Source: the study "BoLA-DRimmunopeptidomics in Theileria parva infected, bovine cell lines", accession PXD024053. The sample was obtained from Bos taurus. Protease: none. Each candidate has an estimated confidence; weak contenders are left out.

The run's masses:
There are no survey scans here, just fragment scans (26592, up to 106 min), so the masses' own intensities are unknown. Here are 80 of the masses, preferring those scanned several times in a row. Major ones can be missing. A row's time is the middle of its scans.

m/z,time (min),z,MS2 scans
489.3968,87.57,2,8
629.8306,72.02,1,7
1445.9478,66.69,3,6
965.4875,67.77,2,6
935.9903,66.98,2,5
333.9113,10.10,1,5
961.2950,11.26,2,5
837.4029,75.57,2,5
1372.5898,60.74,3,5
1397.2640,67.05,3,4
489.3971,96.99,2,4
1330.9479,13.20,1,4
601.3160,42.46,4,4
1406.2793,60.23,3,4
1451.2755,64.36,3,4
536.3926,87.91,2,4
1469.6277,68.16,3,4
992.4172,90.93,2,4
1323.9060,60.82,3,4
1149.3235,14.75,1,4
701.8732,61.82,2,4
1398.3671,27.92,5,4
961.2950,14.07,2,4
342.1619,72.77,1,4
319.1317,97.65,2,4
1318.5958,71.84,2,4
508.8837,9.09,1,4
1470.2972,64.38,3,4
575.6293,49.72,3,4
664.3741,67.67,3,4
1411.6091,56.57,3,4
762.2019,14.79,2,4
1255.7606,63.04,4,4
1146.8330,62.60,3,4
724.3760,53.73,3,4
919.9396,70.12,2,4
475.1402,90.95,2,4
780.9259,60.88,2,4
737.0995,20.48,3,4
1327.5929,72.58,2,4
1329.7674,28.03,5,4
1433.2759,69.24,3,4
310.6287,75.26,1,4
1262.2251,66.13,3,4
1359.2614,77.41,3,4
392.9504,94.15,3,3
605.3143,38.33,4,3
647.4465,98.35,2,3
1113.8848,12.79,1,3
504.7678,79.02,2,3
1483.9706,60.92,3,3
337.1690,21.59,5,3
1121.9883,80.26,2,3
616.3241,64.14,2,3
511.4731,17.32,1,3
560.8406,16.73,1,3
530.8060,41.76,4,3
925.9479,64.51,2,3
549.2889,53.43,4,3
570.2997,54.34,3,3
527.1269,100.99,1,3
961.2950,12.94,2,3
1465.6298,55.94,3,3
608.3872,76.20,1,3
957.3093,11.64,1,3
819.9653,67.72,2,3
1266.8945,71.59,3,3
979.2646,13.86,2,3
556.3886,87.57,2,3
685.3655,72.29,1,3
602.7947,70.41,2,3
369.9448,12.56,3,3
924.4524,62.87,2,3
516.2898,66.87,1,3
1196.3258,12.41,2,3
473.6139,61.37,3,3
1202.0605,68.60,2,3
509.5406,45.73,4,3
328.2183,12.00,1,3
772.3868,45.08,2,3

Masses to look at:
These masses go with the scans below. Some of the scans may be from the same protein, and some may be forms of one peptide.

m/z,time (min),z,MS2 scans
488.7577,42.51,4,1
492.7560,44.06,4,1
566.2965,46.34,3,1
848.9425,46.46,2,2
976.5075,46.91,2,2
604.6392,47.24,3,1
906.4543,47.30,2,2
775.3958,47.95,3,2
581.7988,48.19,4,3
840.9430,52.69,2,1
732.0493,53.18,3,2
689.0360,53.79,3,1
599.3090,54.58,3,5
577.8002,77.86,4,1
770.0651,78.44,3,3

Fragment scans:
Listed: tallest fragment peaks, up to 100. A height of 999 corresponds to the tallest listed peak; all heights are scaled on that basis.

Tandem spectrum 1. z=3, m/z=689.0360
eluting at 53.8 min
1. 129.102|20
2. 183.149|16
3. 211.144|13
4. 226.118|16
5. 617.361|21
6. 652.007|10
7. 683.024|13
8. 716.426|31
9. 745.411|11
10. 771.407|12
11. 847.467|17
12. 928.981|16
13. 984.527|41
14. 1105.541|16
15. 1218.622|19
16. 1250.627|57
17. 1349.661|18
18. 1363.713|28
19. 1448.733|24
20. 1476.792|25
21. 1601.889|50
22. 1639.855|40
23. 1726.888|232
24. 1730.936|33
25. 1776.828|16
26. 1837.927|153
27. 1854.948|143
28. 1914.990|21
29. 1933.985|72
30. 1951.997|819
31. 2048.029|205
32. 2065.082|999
Fragment annotation:
m/z 617.361: y5
m/z 716.426: y6
m/z 847.467: y7
m/z 984.527: y8
m/z 1250.627: y10
m/z 1363.713: y11
m/z 1476.792: y12
m/z 1639.855: y13
m/z 1726.888: y14
m/z 1854.948: y15
m/z 1951.997: y16
m/z 211.144: b2
m/z 1218.622: b10
m/z 1349.661: b11
m/z 1448.733: b12
m/z 1933.985: b16
m/z 1837.927: y15-NH3
m/z 183.149: a2
m/z 683.024: p-H2O+++
m/z 2065.082: p
m/z 226.118: int. PQ
Matches:
#1 LPQSYLIHEHMVITDRI 0.99

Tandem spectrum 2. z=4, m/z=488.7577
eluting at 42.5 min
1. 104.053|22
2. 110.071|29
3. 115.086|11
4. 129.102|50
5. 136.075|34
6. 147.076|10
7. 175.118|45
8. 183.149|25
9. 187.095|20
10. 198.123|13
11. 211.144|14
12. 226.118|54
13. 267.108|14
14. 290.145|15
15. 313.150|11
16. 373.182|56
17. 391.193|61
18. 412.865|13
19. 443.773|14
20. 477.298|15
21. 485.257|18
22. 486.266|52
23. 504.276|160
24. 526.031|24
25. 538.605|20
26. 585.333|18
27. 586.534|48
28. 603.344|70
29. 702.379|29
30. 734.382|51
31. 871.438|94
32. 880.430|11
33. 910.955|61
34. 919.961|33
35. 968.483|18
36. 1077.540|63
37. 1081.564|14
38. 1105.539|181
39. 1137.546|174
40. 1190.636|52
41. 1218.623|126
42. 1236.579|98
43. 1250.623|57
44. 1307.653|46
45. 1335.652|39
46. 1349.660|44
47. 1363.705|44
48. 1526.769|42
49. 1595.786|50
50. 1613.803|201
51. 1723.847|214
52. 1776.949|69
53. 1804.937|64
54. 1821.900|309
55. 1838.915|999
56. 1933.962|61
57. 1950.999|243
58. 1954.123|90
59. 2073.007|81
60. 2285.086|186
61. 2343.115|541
Compared with scan 1, this peptide measures about 113.08 Da lighter. Recurring here: scan 1's b2, b10 and b11. Moved by the same mass: that scan's y5 to 504.276 (y4 here), y6 to 603.344 (y5 here), y7 to 734.382 (y6 here), y8 to 871.438 (y7 here), y10 to 1137.546 (y9 here).
Fragment annotation:
m/z 175.118: y1
m/z 290.145: y2
m/z 391.193: y3
m/z 504.276: y4
m/z 603.344: y5
m/z 734.382: y6
m/z 871.438: y7
m/z 1137.546: y9
m/z 1250.623: y10
m/z 1363.705: y11
m/z 1526.769: y12
m/z 1613.803: y13
m/z 538.605: y13+++
m/z 1838.915: y15
m/z 919.961: y15++
m/z 211.144: b2
m/z 702.379: b6
m/z 1081.564: b9
m/z 1218.623: b10
m/z 1349.660: b11
m/z 373.182: y3-H2O
m/z 187.095: y3-H2O++
m/z 486.266: y4-H2O
m/z 585.333: y5-H2O
m/z 1595.786: y13-H2O
m/z 1723.847: y14-H2O
m/z 1821.900: y15-NH3
m/z 910.955: y15-H2O++
m/z 183.149: a2
m/z 198.123: int. PQ-CO
m/z 226.118: int. PQ
m/z 267.108: int. HE
m/z 313.150: int. PQS
m/z 104.053: M immonium
m/z 110.071: H immonium
m/z 136.075: Y immonium
Matches:
#1 LPQSYLIHEHMVITDR 0.99

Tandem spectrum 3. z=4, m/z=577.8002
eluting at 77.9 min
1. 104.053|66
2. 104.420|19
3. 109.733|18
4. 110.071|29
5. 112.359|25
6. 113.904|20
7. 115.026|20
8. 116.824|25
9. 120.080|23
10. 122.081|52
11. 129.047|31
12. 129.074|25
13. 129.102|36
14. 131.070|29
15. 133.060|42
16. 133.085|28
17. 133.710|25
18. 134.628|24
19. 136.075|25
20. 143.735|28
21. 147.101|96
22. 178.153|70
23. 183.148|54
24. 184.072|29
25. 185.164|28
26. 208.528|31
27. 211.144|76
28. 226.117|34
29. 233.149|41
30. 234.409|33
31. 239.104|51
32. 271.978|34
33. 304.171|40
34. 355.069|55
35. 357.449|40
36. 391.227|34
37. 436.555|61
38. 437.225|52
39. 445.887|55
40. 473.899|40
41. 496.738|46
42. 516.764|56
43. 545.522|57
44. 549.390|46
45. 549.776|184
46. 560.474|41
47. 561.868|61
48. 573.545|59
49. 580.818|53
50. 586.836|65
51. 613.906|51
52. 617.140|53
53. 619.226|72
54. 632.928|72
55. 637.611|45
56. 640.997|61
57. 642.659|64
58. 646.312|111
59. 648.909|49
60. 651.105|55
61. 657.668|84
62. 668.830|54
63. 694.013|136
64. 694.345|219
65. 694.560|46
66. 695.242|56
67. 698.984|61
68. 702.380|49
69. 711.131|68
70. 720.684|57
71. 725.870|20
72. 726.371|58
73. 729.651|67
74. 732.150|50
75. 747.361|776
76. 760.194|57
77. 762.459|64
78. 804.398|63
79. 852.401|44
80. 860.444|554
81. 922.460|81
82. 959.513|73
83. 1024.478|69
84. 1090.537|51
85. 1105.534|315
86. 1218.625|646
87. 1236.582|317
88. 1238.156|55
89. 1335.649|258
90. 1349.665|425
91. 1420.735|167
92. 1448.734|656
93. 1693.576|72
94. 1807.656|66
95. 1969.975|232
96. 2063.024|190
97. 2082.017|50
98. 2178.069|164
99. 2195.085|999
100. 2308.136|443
Relative to scan 1, this peptide measures about 243.09 Da heavier. Recurring here: that scan's b2, b10, b11 and b12. Shifted by that mass: that scan's y5 to 860.444 (y7 here), y6 to 959.513 (y8 here), y14 to 1969.975 (y16 here), y16 to 2195.085 (y18 here).
Fragment annotation:
m/z 133.060: y1
m/z 646.312: y5
m/z 747.361: y6
m/z 860.444: y7
m/z 959.513: y8
m/z 1969.975: y16
m/z 2195.085: y18
m/z 211.144: b2
m/z 702.380: b6
m/z 1218.625: b10
m/z 1349.665: b11
m/z 1448.734: b12
m/z 2178.069: y18-NH3
m/z 183.148: a2
m/z 1420.735: a12
m/z 573.545: p-NH3++++
m/z 226.117: int. PQ
m/z 104.053: M immonium
m/z 110.071: H immonium
m/z 136.075: Y immonium
Matches:
#1 LPQSYLIHEHMVITDRIEN 0.99

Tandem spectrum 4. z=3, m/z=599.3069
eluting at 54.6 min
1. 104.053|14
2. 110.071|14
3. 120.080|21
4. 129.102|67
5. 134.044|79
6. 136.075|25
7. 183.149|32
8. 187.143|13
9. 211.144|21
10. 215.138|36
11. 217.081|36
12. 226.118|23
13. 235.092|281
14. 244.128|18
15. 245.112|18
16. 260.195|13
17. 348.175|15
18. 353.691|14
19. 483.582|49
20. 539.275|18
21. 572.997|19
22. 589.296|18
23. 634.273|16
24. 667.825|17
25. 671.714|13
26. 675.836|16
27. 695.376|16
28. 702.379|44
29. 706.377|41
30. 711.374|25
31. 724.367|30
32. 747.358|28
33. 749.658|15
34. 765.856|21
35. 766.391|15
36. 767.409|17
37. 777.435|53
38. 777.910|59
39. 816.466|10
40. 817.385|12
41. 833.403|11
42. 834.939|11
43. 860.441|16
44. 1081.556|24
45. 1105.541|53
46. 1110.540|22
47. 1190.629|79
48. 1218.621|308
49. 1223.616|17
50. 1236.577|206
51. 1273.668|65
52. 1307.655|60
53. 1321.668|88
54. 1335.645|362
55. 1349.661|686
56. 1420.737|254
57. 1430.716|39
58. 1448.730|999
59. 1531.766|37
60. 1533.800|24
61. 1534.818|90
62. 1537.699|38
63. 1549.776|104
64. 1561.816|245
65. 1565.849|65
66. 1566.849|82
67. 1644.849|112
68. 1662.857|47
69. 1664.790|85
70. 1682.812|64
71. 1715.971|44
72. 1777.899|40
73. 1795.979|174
Against scan 2, this peptide measures about 156.10 Da lighter. Recurring here: that scan's b2, b6, b9, b10 and b11. Shifted by that mass: scan 2's y2 to 134.044 (y1 here), y3 to 235.092 (y2 here), y4 to 348.175 (y3 here), y15 to 1682.812 (y14 here).
Fragment annotation:
m/z 134.044: y1
m/z 235.092: y2
m/z 348.175: y3
m/z 1682.812: y14
m/z 211.144: b2
m/z 589.296: b5
m/z 702.379: b6
m/z 1081.556: b9
m/z 1218.621: b10
m/z 1349.661: b11
m/z 1448.730: b12
m/z 1561.816: b13
m/z 1662.857: b14
m/z 217.081: y2-H2O
m/z 1664.790: y14-H2O
m/z 833.403: y14-NH3++
m/z 1430.716: b12-H2O
m/z 1644.849: b14-H2O
m/z 183.149: a2
m/z 1190.629: a10
m/z 1321.668: a11
m/z 1420.737: a12
m/z 187.143: int. IT-CO
m/z 215.138: int. IT
m/z 226.118: int. PQ
m/z 104.053: M immonium
m/z 110.071: H immonium
m/z 136.075: Y immonium
Matches:
#1 LPQSYLIHEHMVITD 0.99

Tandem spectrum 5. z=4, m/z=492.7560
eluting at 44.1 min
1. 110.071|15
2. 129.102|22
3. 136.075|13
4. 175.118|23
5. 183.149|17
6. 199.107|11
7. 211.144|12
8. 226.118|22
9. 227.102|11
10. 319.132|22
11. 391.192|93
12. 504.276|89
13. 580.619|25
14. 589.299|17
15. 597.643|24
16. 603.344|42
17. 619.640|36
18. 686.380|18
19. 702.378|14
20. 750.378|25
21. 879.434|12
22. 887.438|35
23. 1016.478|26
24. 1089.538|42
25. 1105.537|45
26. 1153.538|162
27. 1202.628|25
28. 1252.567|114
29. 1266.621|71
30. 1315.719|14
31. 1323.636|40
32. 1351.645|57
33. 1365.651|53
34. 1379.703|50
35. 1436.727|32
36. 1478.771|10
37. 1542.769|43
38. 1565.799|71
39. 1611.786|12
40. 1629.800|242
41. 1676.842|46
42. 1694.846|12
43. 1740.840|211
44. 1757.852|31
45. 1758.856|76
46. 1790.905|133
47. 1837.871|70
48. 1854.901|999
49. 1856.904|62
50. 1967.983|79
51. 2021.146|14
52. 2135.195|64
Against scan 2, this peptide measures about 15.99 Da heavier. Recurring here: that scan's b2, b6, y1, y3, y4 and y5. Shifted by that mass: scan 2's b11 to 1365.651, y6 to 750.378, y7 to 887.438, y9 to 1153.538, y10 to 1266.621.
Fragment annotation:
m/z 175.118: y1
m/z 391.192: y3
m/z 504.276: y4
m/z 603.344: y5
m/z 750.378: y6
m/z 887.438: y7
m/z 1016.478: y8
m/z 1153.538: y9
m/z 1266.621: y10
m/z 1379.703: y11
m/z 1542.769: y12
m/z 1629.800: y13
m/z 1757.852: y14
m/z 879.434: y14++
m/z 1854.901: y15
m/z 211.144: b2
m/z 589.299: b5
m/z 702.378: b6
m/z 1365.651: b11
m/z 686.380: y6-CH4SO
m/z 1089.538: y9-CH4SO
m/z 1202.628: y10-CH4SO
m/z 1478.771: y12-CH4SO
m/z 1565.799: y13-CH4SO
m/z 1611.786: y13-H2O
m/z 1740.840: y14-NH3
m/z 1790.905: y15-CH4SO
m/z 1837.871: y15-NH3
m/z 183.149: a2
m/z 1967.983: p
m/z 226.118: int. PQ
m/z 110.071: H immonium
m/z 136.075: Y immonium
Matches:
#1 LPQSYLIHEHM(+15.99)VITDR 0.99

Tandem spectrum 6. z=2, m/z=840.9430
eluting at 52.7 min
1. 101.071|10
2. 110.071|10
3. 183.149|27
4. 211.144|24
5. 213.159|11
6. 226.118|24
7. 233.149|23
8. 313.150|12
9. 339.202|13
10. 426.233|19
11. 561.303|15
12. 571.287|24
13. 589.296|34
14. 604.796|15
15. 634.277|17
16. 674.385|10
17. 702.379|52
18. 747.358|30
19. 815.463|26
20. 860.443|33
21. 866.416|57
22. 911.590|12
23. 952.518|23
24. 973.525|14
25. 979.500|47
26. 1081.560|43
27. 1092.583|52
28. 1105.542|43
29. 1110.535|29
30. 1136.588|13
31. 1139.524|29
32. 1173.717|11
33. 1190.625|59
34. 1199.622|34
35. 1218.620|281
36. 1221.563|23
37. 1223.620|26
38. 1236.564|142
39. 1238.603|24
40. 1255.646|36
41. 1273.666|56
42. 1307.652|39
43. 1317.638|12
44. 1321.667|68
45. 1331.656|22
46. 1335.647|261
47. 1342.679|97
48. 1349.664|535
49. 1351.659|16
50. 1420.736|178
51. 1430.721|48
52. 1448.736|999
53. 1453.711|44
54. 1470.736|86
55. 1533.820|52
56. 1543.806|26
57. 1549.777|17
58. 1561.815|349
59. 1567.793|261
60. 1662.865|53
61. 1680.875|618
Compared with scan 4, the neutral mass is about 115.03 Da lighter. The peaks in common include scan 4's b2, b5, b6, b9, b10, b11, b12 and b13. Moved by the same mass: that scan's y3 to 233.149 (y2 here), y14 to 1567.793 (y13 here).
Fragment annotation:
m/z 233.149: y2
m/z 866.416: y7
m/z 979.500: y8
m/z 1092.583: y9
m/z 1255.646: y10
m/z 1342.679: y11
m/z 1470.736: y12
m/z 1567.793: y13
m/z 211.144: b2
m/z 339.202: b3
m/z 426.233: b4
m/z 589.296: b5
m/z 702.379: b6
m/z 815.463: b7
m/z 952.518: b8
m/z 1081.560: b9
m/z 1218.620: b10
m/z 1349.664: b11
m/z 1448.736: b12
m/z 1561.815: b13
m/z 1453.711: y12-NH3
m/z 1549.777: y13-H2O
m/z 571.287: b5-H2O
m/z 1331.656: b11-H2O
m/z 1430.721: b12-H2O
m/z 1543.806: b13-H2O
m/z 183.149: a2
m/z 561.303: a5
m/z 674.385: a6
m/z 1190.625: a10
m/z 1321.667: a11
m/z 1420.736: a12
m/z 1533.820: a13
m/z 1680.875: p
m/z 213.159: int. VI
m/z 226.118: int. PQ
m/z 313.150: int. PQS
m/z 101.071: Q immonium
m/z 110.071: H immonium
Matches:
#1 LPQSYLIHEHMVIT 0.99

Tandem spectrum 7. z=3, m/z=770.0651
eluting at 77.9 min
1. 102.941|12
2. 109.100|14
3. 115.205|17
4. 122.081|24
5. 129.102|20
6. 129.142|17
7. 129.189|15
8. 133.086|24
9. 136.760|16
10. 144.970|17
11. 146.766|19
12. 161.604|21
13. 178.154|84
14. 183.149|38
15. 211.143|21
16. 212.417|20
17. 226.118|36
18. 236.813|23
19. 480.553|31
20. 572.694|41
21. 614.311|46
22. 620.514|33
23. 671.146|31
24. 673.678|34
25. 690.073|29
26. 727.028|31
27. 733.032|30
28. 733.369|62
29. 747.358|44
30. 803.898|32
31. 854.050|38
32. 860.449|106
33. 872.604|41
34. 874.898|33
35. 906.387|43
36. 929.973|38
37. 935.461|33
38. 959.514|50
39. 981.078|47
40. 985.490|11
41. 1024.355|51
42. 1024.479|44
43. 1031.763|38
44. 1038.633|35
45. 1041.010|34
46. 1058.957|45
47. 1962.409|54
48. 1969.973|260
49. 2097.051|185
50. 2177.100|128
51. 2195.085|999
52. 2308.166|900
The same neutral mass as scan 3, at another charge and at about the same time. Recurring here: that scan's b2, y6, y7, y8, y16 and y18.
Fragment annotation:
m/z 747.358: y6
m/z 860.449: y7
m/z 959.514: y8
m/z 614.311: y10++
m/z 803.898: y13++
m/z 1969.973: y16
m/z 985.490: y16++
m/z 2195.085: y18
m/z 211.143: b2
m/z 1041.010: y17-NH3++
m/z 2177.100: y18-H2O
m/z 183.149: a2
m/z 2308.166: p
m/z 226.118: int. PQ
Matches:
#1 LPQSYLIHEHMVITDRIEN 0.90

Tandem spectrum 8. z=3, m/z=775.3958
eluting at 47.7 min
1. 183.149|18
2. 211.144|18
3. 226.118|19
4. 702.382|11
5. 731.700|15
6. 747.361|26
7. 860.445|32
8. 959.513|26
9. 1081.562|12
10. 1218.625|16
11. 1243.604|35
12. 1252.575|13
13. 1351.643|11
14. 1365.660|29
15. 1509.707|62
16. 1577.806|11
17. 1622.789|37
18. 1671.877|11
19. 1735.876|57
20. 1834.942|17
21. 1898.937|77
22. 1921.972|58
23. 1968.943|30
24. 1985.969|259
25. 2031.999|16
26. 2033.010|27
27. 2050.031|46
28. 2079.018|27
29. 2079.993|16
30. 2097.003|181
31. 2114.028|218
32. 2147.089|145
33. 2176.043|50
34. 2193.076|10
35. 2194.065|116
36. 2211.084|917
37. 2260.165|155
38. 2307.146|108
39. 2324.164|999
Against scan 7, this peptide measures about 15.99 Da heavier. The peaks in common include that scan's b2, y6, y7 and y8. Shifted by that mass: that scan's y16 to 1985.969, y18 to 2211.084.
Fragment annotation:
m/z 747.361: y6
m/z 860.445: y7
m/z 959.513: y8
m/z 1243.604: y10
m/z 1509.707: y12
m/z 1622.789: y13
m/z 1735.876: y14
m/z 1898.937: y15
m/z 1985.969: y16
m/z 2114.028: y17
m/z 2211.084: y18
m/z 211.144: b2
m/z 702.382: b6
m/z 1081.562: b9
m/z 1218.625: b10
m/z 1365.660: b11
m/z 1577.806: b13
m/z 1671.877: y14-CH4SO
m/z 1834.942: y15-CH4SO
m/z 1921.972: y16-CH4SO
m/z 1968.943: y16-NH3
m/z 2050.031: y17-CH4SO
m/z 2097.003: y17-NH3
m/z 2147.089: y18-CH4SO
m/z 2193.076: y18-H2O
m/z 2194.065: y18-NH3
m/z 183.149: a2
m/z 2324.164: p
m/z 226.118: int. PQ
Matches:
#1 LPQSYLIHEHM(+15.99)VITDRIEN 0.99

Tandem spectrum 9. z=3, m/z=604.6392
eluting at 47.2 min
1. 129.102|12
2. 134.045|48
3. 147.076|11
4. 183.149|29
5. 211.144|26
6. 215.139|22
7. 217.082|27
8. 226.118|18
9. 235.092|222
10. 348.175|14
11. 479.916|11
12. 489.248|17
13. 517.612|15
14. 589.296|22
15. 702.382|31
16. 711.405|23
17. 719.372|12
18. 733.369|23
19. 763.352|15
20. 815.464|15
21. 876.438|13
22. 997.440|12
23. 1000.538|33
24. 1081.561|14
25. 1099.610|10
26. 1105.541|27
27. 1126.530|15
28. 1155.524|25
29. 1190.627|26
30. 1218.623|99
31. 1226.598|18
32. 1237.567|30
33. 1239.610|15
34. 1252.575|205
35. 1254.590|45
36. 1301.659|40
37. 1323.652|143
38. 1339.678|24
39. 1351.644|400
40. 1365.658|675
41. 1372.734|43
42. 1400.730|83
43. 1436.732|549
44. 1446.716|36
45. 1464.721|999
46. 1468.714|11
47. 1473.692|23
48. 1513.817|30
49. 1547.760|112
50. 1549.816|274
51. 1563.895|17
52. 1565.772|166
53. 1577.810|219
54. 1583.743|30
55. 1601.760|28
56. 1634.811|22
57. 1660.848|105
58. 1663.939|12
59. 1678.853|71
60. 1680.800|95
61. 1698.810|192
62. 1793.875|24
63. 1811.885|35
Against scan 4, the neutral mass is about 16.00 Da heavier. Shared peaks include that scan's b2, b5, b6, b9, b10, y1, y2 and y3. Shifted by that mass: scan 4's b11 to 1365.658, b12 to 1464.721, b13 to 1577.810, b14 to 1678.853, y14 to 1698.810.
Fragment annotation:
m/z 134.045: y1
m/z 235.092: y2
m/z 348.175: y3
m/z 997.440: y8
m/z 1473.692: y12
m/z 1601.760: y13
m/z 1698.810: y14
m/z 211.144: b2
m/z 589.296: b5
m/z 702.382: b6
m/z 815.464: b7
m/z 1081.561: b9
m/z 1218.623: b10
m/z 1365.658: b11
m/z 1464.721: b12
m/z 1577.810: b13
m/z 1678.853: b14
m/z 217.082: y2-H2O
m/z 1583.743: y13-H2O
m/z 1634.811: y14-CH4SO
m/z 1680.800: y14-H2O
m/z 1301.659: b11-CH4SO
m/z 1400.730: b12-CH4SO
m/z 1446.716: b12-H2O
m/z 1513.817: b13-CH4SO
m/z 1660.848: b14-H2O
m/z 183.149: a2
m/z 1190.627: a10
m/z 1436.732: a12
m/z 1549.816: a13
m/z 1811.885: p
m/z 215.139: int. IT
m/z 226.118: int. PQ
Matches:
#1 LPQSYLIHEHM(+15.99)VITD 0.99

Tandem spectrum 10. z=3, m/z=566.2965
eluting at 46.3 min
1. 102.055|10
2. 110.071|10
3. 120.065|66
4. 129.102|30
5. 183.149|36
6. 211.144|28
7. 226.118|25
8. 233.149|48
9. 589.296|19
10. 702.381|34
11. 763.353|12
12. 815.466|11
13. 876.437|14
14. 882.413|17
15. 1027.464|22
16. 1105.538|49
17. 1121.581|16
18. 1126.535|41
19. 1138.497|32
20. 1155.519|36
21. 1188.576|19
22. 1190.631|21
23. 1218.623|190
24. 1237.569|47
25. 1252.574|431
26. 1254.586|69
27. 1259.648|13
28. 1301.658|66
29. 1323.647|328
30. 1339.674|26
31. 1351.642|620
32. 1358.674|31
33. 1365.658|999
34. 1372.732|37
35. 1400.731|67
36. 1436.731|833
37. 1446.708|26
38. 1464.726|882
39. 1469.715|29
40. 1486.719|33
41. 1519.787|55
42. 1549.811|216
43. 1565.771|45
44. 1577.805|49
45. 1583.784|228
Relative to scan 6, this peptide measures about 16.00 Da heavier. The peaks in common include that scan's b2, b5, b6, b7, b10 and y2. Moved by the same mass: scan 6's b11 to 1365.658, b12 to 1464.726, b13 to 1577.805, y7 to 882.413, y11 to 1358.674.
Fragment annotation:
m/z 120.065: y1
m/z 233.149: y2
m/z 882.413: y7
m/z 1358.674: y11
m/z 1486.719: y12
m/z 1583.784: y13
m/z 211.144: b2
m/z 589.296: b5
m/z 702.381: b6
m/z 815.466: b7
m/z 1218.623: b10
m/z 1365.658: b11
m/z 1464.726: b12
m/z 1577.805: b13
m/z 102.055: y1-H2O
m/z 1469.715: y12-NH3
m/z 1519.787: y13-CH4SO
m/z 1565.771: y13-H2O
m/z 1301.658: b11-CH4SO
m/z 1400.731: b12-CH4SO
m/z 1446.708: b12-H2O
m/z 183.149: a2
m/z 1190.631: a10
m/z 1436.731: a12
m/z 1549.811: a13
m/z 226.118: int. PQ
m/z 110.071: H immonium
Matches:
#1 LPQSYLIHEHM(+15.99)VIT 0.98

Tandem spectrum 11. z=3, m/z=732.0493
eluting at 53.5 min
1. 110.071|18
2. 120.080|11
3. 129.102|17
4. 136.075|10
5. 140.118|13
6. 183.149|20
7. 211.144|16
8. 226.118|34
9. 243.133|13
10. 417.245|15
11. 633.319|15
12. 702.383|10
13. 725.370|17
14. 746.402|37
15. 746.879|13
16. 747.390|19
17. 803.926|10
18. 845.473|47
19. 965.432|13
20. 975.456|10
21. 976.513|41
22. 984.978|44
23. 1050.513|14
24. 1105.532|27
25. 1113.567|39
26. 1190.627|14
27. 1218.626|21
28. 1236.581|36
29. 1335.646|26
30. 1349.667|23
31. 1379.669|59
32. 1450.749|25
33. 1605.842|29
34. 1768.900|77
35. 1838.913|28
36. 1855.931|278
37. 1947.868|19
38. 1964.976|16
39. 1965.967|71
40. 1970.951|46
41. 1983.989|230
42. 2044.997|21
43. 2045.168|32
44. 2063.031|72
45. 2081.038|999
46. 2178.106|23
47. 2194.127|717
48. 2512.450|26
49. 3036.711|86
Relative to scan 3, this peptide measures about 114.05 Da lighter. Shared peaks include scan 3's b2, b6, b10 and b11. Shifted by that mass: that scan's y6 to 633.319 (y5 here), y7 to 746.402 (y6 here), y8 to 845.473 (y7 here), y16 to 1855.931 (y15 here), y18 to 2081.038 (y17 here).
Fragment annotation:
m/z 417.245: y3
m/z 633.319: y5
m/z 746.402: y6
m/z 845.473: y7
m/z 976.513: y8
m/z 1113.567: y9
m/z 1379.669: y11
m/z 746.879: y12++
m/z 1605.842: y13
m/z 1768.900: y14
m/z 1855.931: y15
m/z 1983.989: y16
m/z 2081.038: y17
m/z 211.144: b2
m/z 702.383: b6
m/z 1218.626: b10
m/z 1349.667: b11
m/z 243.133: y2-H2O
m/z 1838.913: y15-NH3
m/z 1965.967: y16-H2O
m/z 2063.031: y17-H2O
m/z 183.149: a2
m/z 1190.627: a10
m/z 2194.127: p
m/z 226.118: int. PQ
m/z 110.071: H immonium
m/z 136.075: Y immonium
Matches:
#1 LPQSYLIHEHMVITDRIE 0.99

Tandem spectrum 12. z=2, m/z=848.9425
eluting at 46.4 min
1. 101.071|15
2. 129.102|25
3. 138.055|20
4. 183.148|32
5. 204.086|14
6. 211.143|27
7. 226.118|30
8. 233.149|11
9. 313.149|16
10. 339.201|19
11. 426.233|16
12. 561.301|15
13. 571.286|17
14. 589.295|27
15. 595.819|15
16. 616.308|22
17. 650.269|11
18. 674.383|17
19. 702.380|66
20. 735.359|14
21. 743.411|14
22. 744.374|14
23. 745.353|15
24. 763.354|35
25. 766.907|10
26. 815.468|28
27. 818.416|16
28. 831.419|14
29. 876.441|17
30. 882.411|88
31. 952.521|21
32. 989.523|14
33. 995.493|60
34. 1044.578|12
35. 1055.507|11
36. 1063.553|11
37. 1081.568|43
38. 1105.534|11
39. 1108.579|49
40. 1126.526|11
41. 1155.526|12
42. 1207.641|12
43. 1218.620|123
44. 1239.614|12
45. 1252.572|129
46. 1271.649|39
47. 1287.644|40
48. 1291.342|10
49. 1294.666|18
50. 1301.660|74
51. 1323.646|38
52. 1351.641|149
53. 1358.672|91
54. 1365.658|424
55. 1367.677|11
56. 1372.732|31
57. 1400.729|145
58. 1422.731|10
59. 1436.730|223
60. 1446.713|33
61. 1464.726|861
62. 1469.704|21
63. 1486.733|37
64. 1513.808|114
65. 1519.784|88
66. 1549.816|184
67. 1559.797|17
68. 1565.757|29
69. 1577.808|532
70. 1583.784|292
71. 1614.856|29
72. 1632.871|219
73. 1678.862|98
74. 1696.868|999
Same neutral mass as scan 10, in a different charge state and at about the same time. Recurring here: that scan's b11, b12, b13, y2, y7, y11, y12 and y13.
Fragment annotation:
m/z 233.149: y2
m/z 616.308: y5
m/z 745.353: y6
m/z 882.411: y7
m/z 995.493: y8
m/z 1108.579: y9
m/z 1271.649: y10
m/z 1358.672: y11
m/z 1486.733: y12
m/z 1583.784: y13
m/z 211.143: b2
m/z 339.201: b3
m/z 426.233: b4
m/z 589.295: b5
m/z 702.380: b6
m/z 815.468: b7
m/z 952.521: b8
m/z 1081.568: b9
m/z 1218.620: b10
m/z 1365.658: b11
m/z 1464.726: b12
m/z 1577.808: b13
m/z 818.416: y7-CH4SO
m/z 1044.578: y9-CH4SO
m/z 1207.641: y10-CH4SO
m/z 1294.666: y11-CH4SO
m/z 1422.731: y12-CH4SO
m/z 1469.704: y12-NH3
m/z 735.359: y12-NH3++
m/z 1519.784: y13-CH4SO
m/z 571.286: b5-H2O
m/z 1063.553: b9-H2O
m/z 1301.660: b11-CH4SO
m/z 1400.729: b12-CH4SO
m/z 1446.713: b12-H2O
m/z 1513.808: b13-CH4SO
m/z 1559.797: b13-H2O
m/z 183.148: a2
m/z 561.301: a5
m/z 674.383: a6
m/z 1436.730: a12
m/z 1549.816: a13
m/z 1696.868: p
m/z 226.118: int. PQ
m/z 313.149: int. PQS
m/z 101.071: Q immonium
Matches:
#1 LPQSYLIHEHM(+15.99)VIT 0.99

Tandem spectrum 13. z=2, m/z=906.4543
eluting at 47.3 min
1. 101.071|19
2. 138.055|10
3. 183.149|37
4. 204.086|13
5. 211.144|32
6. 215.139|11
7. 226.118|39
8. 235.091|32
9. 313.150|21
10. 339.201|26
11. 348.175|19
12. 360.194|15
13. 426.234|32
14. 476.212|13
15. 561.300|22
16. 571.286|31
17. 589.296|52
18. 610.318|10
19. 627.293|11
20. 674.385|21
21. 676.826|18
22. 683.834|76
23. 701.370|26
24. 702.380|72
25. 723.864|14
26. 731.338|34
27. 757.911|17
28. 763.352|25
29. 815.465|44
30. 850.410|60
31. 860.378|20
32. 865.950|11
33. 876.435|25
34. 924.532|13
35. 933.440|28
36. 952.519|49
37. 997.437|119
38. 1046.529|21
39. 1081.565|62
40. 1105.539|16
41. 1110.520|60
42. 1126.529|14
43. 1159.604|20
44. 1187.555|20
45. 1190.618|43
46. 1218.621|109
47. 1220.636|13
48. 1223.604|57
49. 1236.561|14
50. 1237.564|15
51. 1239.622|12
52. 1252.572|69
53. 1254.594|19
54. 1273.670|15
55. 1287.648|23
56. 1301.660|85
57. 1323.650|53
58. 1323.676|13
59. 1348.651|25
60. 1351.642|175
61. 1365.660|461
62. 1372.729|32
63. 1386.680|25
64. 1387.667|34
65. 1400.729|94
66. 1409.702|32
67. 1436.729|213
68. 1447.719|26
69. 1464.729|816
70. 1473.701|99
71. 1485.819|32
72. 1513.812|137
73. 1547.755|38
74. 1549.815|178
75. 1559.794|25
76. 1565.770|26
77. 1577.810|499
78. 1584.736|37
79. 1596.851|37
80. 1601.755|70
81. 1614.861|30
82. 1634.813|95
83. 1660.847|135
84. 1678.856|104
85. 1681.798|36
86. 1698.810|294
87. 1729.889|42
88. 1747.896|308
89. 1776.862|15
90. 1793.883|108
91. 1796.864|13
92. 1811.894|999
The same neutral mass as scan 9, at another charge and at about the same time. The peaks in common include that scan's b13, b14, y2, y3, y8, y12, y13 and y14.
Fragment annotation:
m/z 235.091: y2
m/z 348.175: y3
m/z 731.338: y6
m/z 860.378: y7
m/z 997.437: y8
m/z 1110.520: y9
m/z 1223.604: y10
m/z 1386.680: y11
m/z 1473.701: y12
m/z 1601.755: y13
m/z 1698.810: y14
m/z 211.144: b2
m/z 339.201: b3
m/z 426.234: b4
m/z 589.296: b5
m/z 702.380: b6
m/z 815.465: b7
m/z 952.519: b8
m/z 1081.565: b9
m/z 1218.621: b10
m/z 1365.660: b11
m/z 1464.729: b12
m/z 1577.810: b13
m/z 1678.856: b14
m/z 933.440: y8-CH4SO
m/z 1046.529: y9-CH4SO
m/z 1159.604: y10-CH4SO
m/z 1409.702: y12-CH4SO
m/z 1584.736: y13-NH3
m/z 1634.813: y14-CH4SO
m/z 1681.798: y14-NH3
m/z 571.286: b5-H2O
m/z 1301.660: b11-CH4SO
m/z 1400.729: b12-CH4SO
m/z 723.864: b12-H2O++
m/z 1513.812: b13-CH4SO
m/z 1559.794: b13-H2O
m/z 1614.861: b14-CH4SO
m/z 1660.847: b14-H2O
m/z 183.149: a2
m/z 561.300: a5
m/z 674.385: a6
m/z 924.532: a8
m/z 1436.729: a12
m/z 1549.815: a13
m/z 1811.894: p
m/z 215.139: int. IT
m/z 226.118: int. PQ
m/z 313.150: int. PQS
m/z 360.194: int. M(+15.99)VI
m/z 476.212: int. PQSY
m/z 101.071: Q immonium
Matches:
#1 LPQSYLIHEHM(+15.99)VITD 0.99

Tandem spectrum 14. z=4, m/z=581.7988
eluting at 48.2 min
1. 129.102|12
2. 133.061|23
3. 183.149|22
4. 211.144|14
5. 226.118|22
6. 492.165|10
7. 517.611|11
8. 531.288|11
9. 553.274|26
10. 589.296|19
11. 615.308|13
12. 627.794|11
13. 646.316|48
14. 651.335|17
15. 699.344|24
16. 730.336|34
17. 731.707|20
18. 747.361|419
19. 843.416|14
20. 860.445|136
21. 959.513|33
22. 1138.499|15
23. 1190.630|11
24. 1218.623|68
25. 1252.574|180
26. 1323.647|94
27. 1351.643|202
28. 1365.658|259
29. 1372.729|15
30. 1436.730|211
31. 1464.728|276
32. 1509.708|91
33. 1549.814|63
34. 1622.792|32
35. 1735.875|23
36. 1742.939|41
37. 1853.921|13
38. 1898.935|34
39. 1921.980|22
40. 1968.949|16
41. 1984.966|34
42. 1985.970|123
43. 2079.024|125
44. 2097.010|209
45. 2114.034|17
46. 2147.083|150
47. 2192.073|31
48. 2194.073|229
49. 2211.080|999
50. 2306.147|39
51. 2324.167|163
The same neutral mass as scan 8, at another charge. The peaks in common include that scan's y8, y12, y13, y14, y15, y16, y17 and y18.
Fragment annotation:
m/z 133.061: y1
m/z 531.288: y4
m/z 646.316: y5
m/z 747.361: y6
m/z 860.445: y7
m/z 959.513: y8
m/z 1509.708: y12
m/z 1622.792: y13
m/z 1735.875: y14
m/z 1898.935: y15
m/z 1985.970: y16
m/z 2114.034: y17
m/z 2211.080: y18
m/z 211.144: b2
m/z 589.296: b5
m/z 1218.623: b10
m/z 1365.658: b11
m/z 1464.728: b12
m/z 730.336: y6-NH3
m/z 843.416: y7-NH3
m/z 1921.980: y16-CH4SO
m/z 1968.949: y16-NH3
m/z 2097.010: y17-NH3
m/z 2147.083: y18-CH4SO
m/z 2194.073: y18-NH3
m/z 183.149: a2
m/z 1190.630: a10
m/z 1436.730: a12
m/z 2324.167: p
m/z 226.118: int. PQ
Matches:
#1 LPQSYLIHEHM(+15.99)VITDRIEN 0.98

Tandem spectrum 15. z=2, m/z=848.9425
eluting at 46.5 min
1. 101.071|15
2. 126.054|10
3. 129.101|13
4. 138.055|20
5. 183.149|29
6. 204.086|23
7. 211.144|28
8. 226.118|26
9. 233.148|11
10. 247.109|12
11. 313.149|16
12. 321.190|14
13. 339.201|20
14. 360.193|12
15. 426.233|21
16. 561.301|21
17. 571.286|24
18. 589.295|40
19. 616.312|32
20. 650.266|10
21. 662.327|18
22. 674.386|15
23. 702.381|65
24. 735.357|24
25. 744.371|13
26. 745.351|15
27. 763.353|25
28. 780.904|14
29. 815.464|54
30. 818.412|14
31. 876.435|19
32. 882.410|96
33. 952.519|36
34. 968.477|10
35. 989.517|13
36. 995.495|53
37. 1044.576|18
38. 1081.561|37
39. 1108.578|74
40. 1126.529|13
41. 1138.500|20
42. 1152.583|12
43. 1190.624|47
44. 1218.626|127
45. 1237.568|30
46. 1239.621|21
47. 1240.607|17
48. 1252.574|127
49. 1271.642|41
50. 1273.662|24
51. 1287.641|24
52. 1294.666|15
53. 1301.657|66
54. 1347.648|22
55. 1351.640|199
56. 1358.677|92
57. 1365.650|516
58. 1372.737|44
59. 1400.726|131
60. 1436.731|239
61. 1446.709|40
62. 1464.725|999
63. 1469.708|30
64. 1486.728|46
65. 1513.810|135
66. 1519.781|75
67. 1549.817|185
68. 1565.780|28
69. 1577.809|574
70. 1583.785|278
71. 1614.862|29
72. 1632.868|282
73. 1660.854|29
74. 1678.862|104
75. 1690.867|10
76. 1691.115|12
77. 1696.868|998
Same precursor as scan 12 and at about the same time. Recurring here: scan 12's y6, y7, y8, y9, y10, y11, y12 and y13.
Fragment annotation:
m/z 233.148: y2
m/z 616.312: y5
m/z 745.351: y6
m/z 882.410: y7
m/z 995.495: y8
m/z 1108.578: y9
m/z 1271.642: y10
m/z 1358.677: y11
m/z 1486.728: y12
m/z 1583.785: y13
m/z 211.144: b2
m/z 339.201: b3
m/z 426.233: b4
m/z 589.295: b5
m/z 702.381: b6
m/z 815.464: b7
m/z 952.519: b8
m/z 1081.561: b9
m/z 1218.626: b10
m/z 1365.650: b11
m/z 1464.725: b12
m/z 1577.809: b13
m/z 818.412: y7-CH4SO
m/z 1044.576: y9-CH4SO
m/z 1294.666: y11-CH4SO
m/z 1469.708: y12-NH3
m/z 735.357: y12-NH3++
m/z 1519.781: y13-CH4SO
m/z 1565.780: y13-H2O
m/z 321.190: b3-H2O
m/z 571.286: b5-H2O
m/z 1301.657: b11-CH4SO
m/z 1347.648: b11-H2O
m/z 1400.726: b12-CH4SO
m/z 1446.709: b12-H2O
m/z 1513.810: b13-CH4SO
m/z 780.904: b13-NH3++
m/z 183.149: a2
m/z 561.301: a5
m/z 674.386: a6
m/z 1190.624: a10
m/z 1436.731: a12
m/z 1549.817: a13
m/z 1696.868: p
m/z 226.118: int. PQ
m/z 247.109: int. M(+15.99)V
m/z 313.149: int. PQS
m/z 360.193: int. M(+15.99)VI
m/z 101.071: Q immonium
Matches:
#1 LPQSYLIHEHM(+15.99)VIT 0.99

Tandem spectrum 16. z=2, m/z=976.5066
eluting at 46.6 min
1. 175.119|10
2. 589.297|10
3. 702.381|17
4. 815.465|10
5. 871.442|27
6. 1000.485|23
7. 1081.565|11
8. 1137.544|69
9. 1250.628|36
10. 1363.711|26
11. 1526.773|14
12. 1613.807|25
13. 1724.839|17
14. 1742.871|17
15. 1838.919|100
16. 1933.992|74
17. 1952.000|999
The same neutral mass as scan 2, in a different charge state, but 4 min later. Recurring here: scan 2's y1, y7, y9, y10, y11, y12, y13 and y15.
Fragment annotation:
m/z 175.119: y1
m/z 871.442: y7
m/z 1000.485: y8
m/z 1137.544: y9
m/z 1250.628: y10
m/z 1363.711: y11
m/z 1526.773: y12
m/z 1613.807: y13
m/z 1838.919: y15
m/z 589.297: b5
m/z 702.381: b6
m/z 815.465: b7
m/z 1081.565: b9
m/z 1724.839: y14-NH3
m/z 1952.000: p
Matches:
#1 LPQSYLIHEHMVITDR 0.99

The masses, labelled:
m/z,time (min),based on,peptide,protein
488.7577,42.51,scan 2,LPQSYLIHEHMVITDR,ITM2B
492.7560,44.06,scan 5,LPQSYLIHEHM(+15.99)VITDR,ITM2B
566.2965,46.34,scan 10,LPQSYLIHEHM(+15.99)VIT,ITM2B
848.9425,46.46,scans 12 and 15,LPQSYLIHEHM(+15.99)VIT,ITM2B
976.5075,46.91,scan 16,LPQSYLIHEHMVITDR,ITM2B
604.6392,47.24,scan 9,LPQSYLIHEHM(+15.99)VITD,ITM2B
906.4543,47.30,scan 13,LPQSYLIHEHM(+15.99)VITD,ITM2B
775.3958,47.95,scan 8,LPQSYLIHEHM(+15.99)VITDRIEN,ITM2B
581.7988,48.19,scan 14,LPQSYLIHEHM(+15.99)VITDRIEN,ITM2B
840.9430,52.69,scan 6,LPQSYLIHEHMVIT,ITM2B
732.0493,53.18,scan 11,LPQSYLIHEHMVITDRIE,ITM2B
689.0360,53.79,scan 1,LPQSYLIHEHMVITDRI,ITM2B
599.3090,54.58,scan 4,LPQSYLIHEHMVITD,ITM2B
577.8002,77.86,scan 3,LPQSYLIHEHMVITDRIEN,ITM2B
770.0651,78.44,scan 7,LPQSYLIHEHMVITDRIEN,ITM2B

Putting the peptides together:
- Scans 1, 2, 3, 4, 5, 6, 7, 8, 9, 10, 11, 12, 13, 14, 15 and 16: 6 peptides of Integral membrane protein 2B (ITM2B, Q3T0P7). These scans cover residues 193-211 of its 266 residues.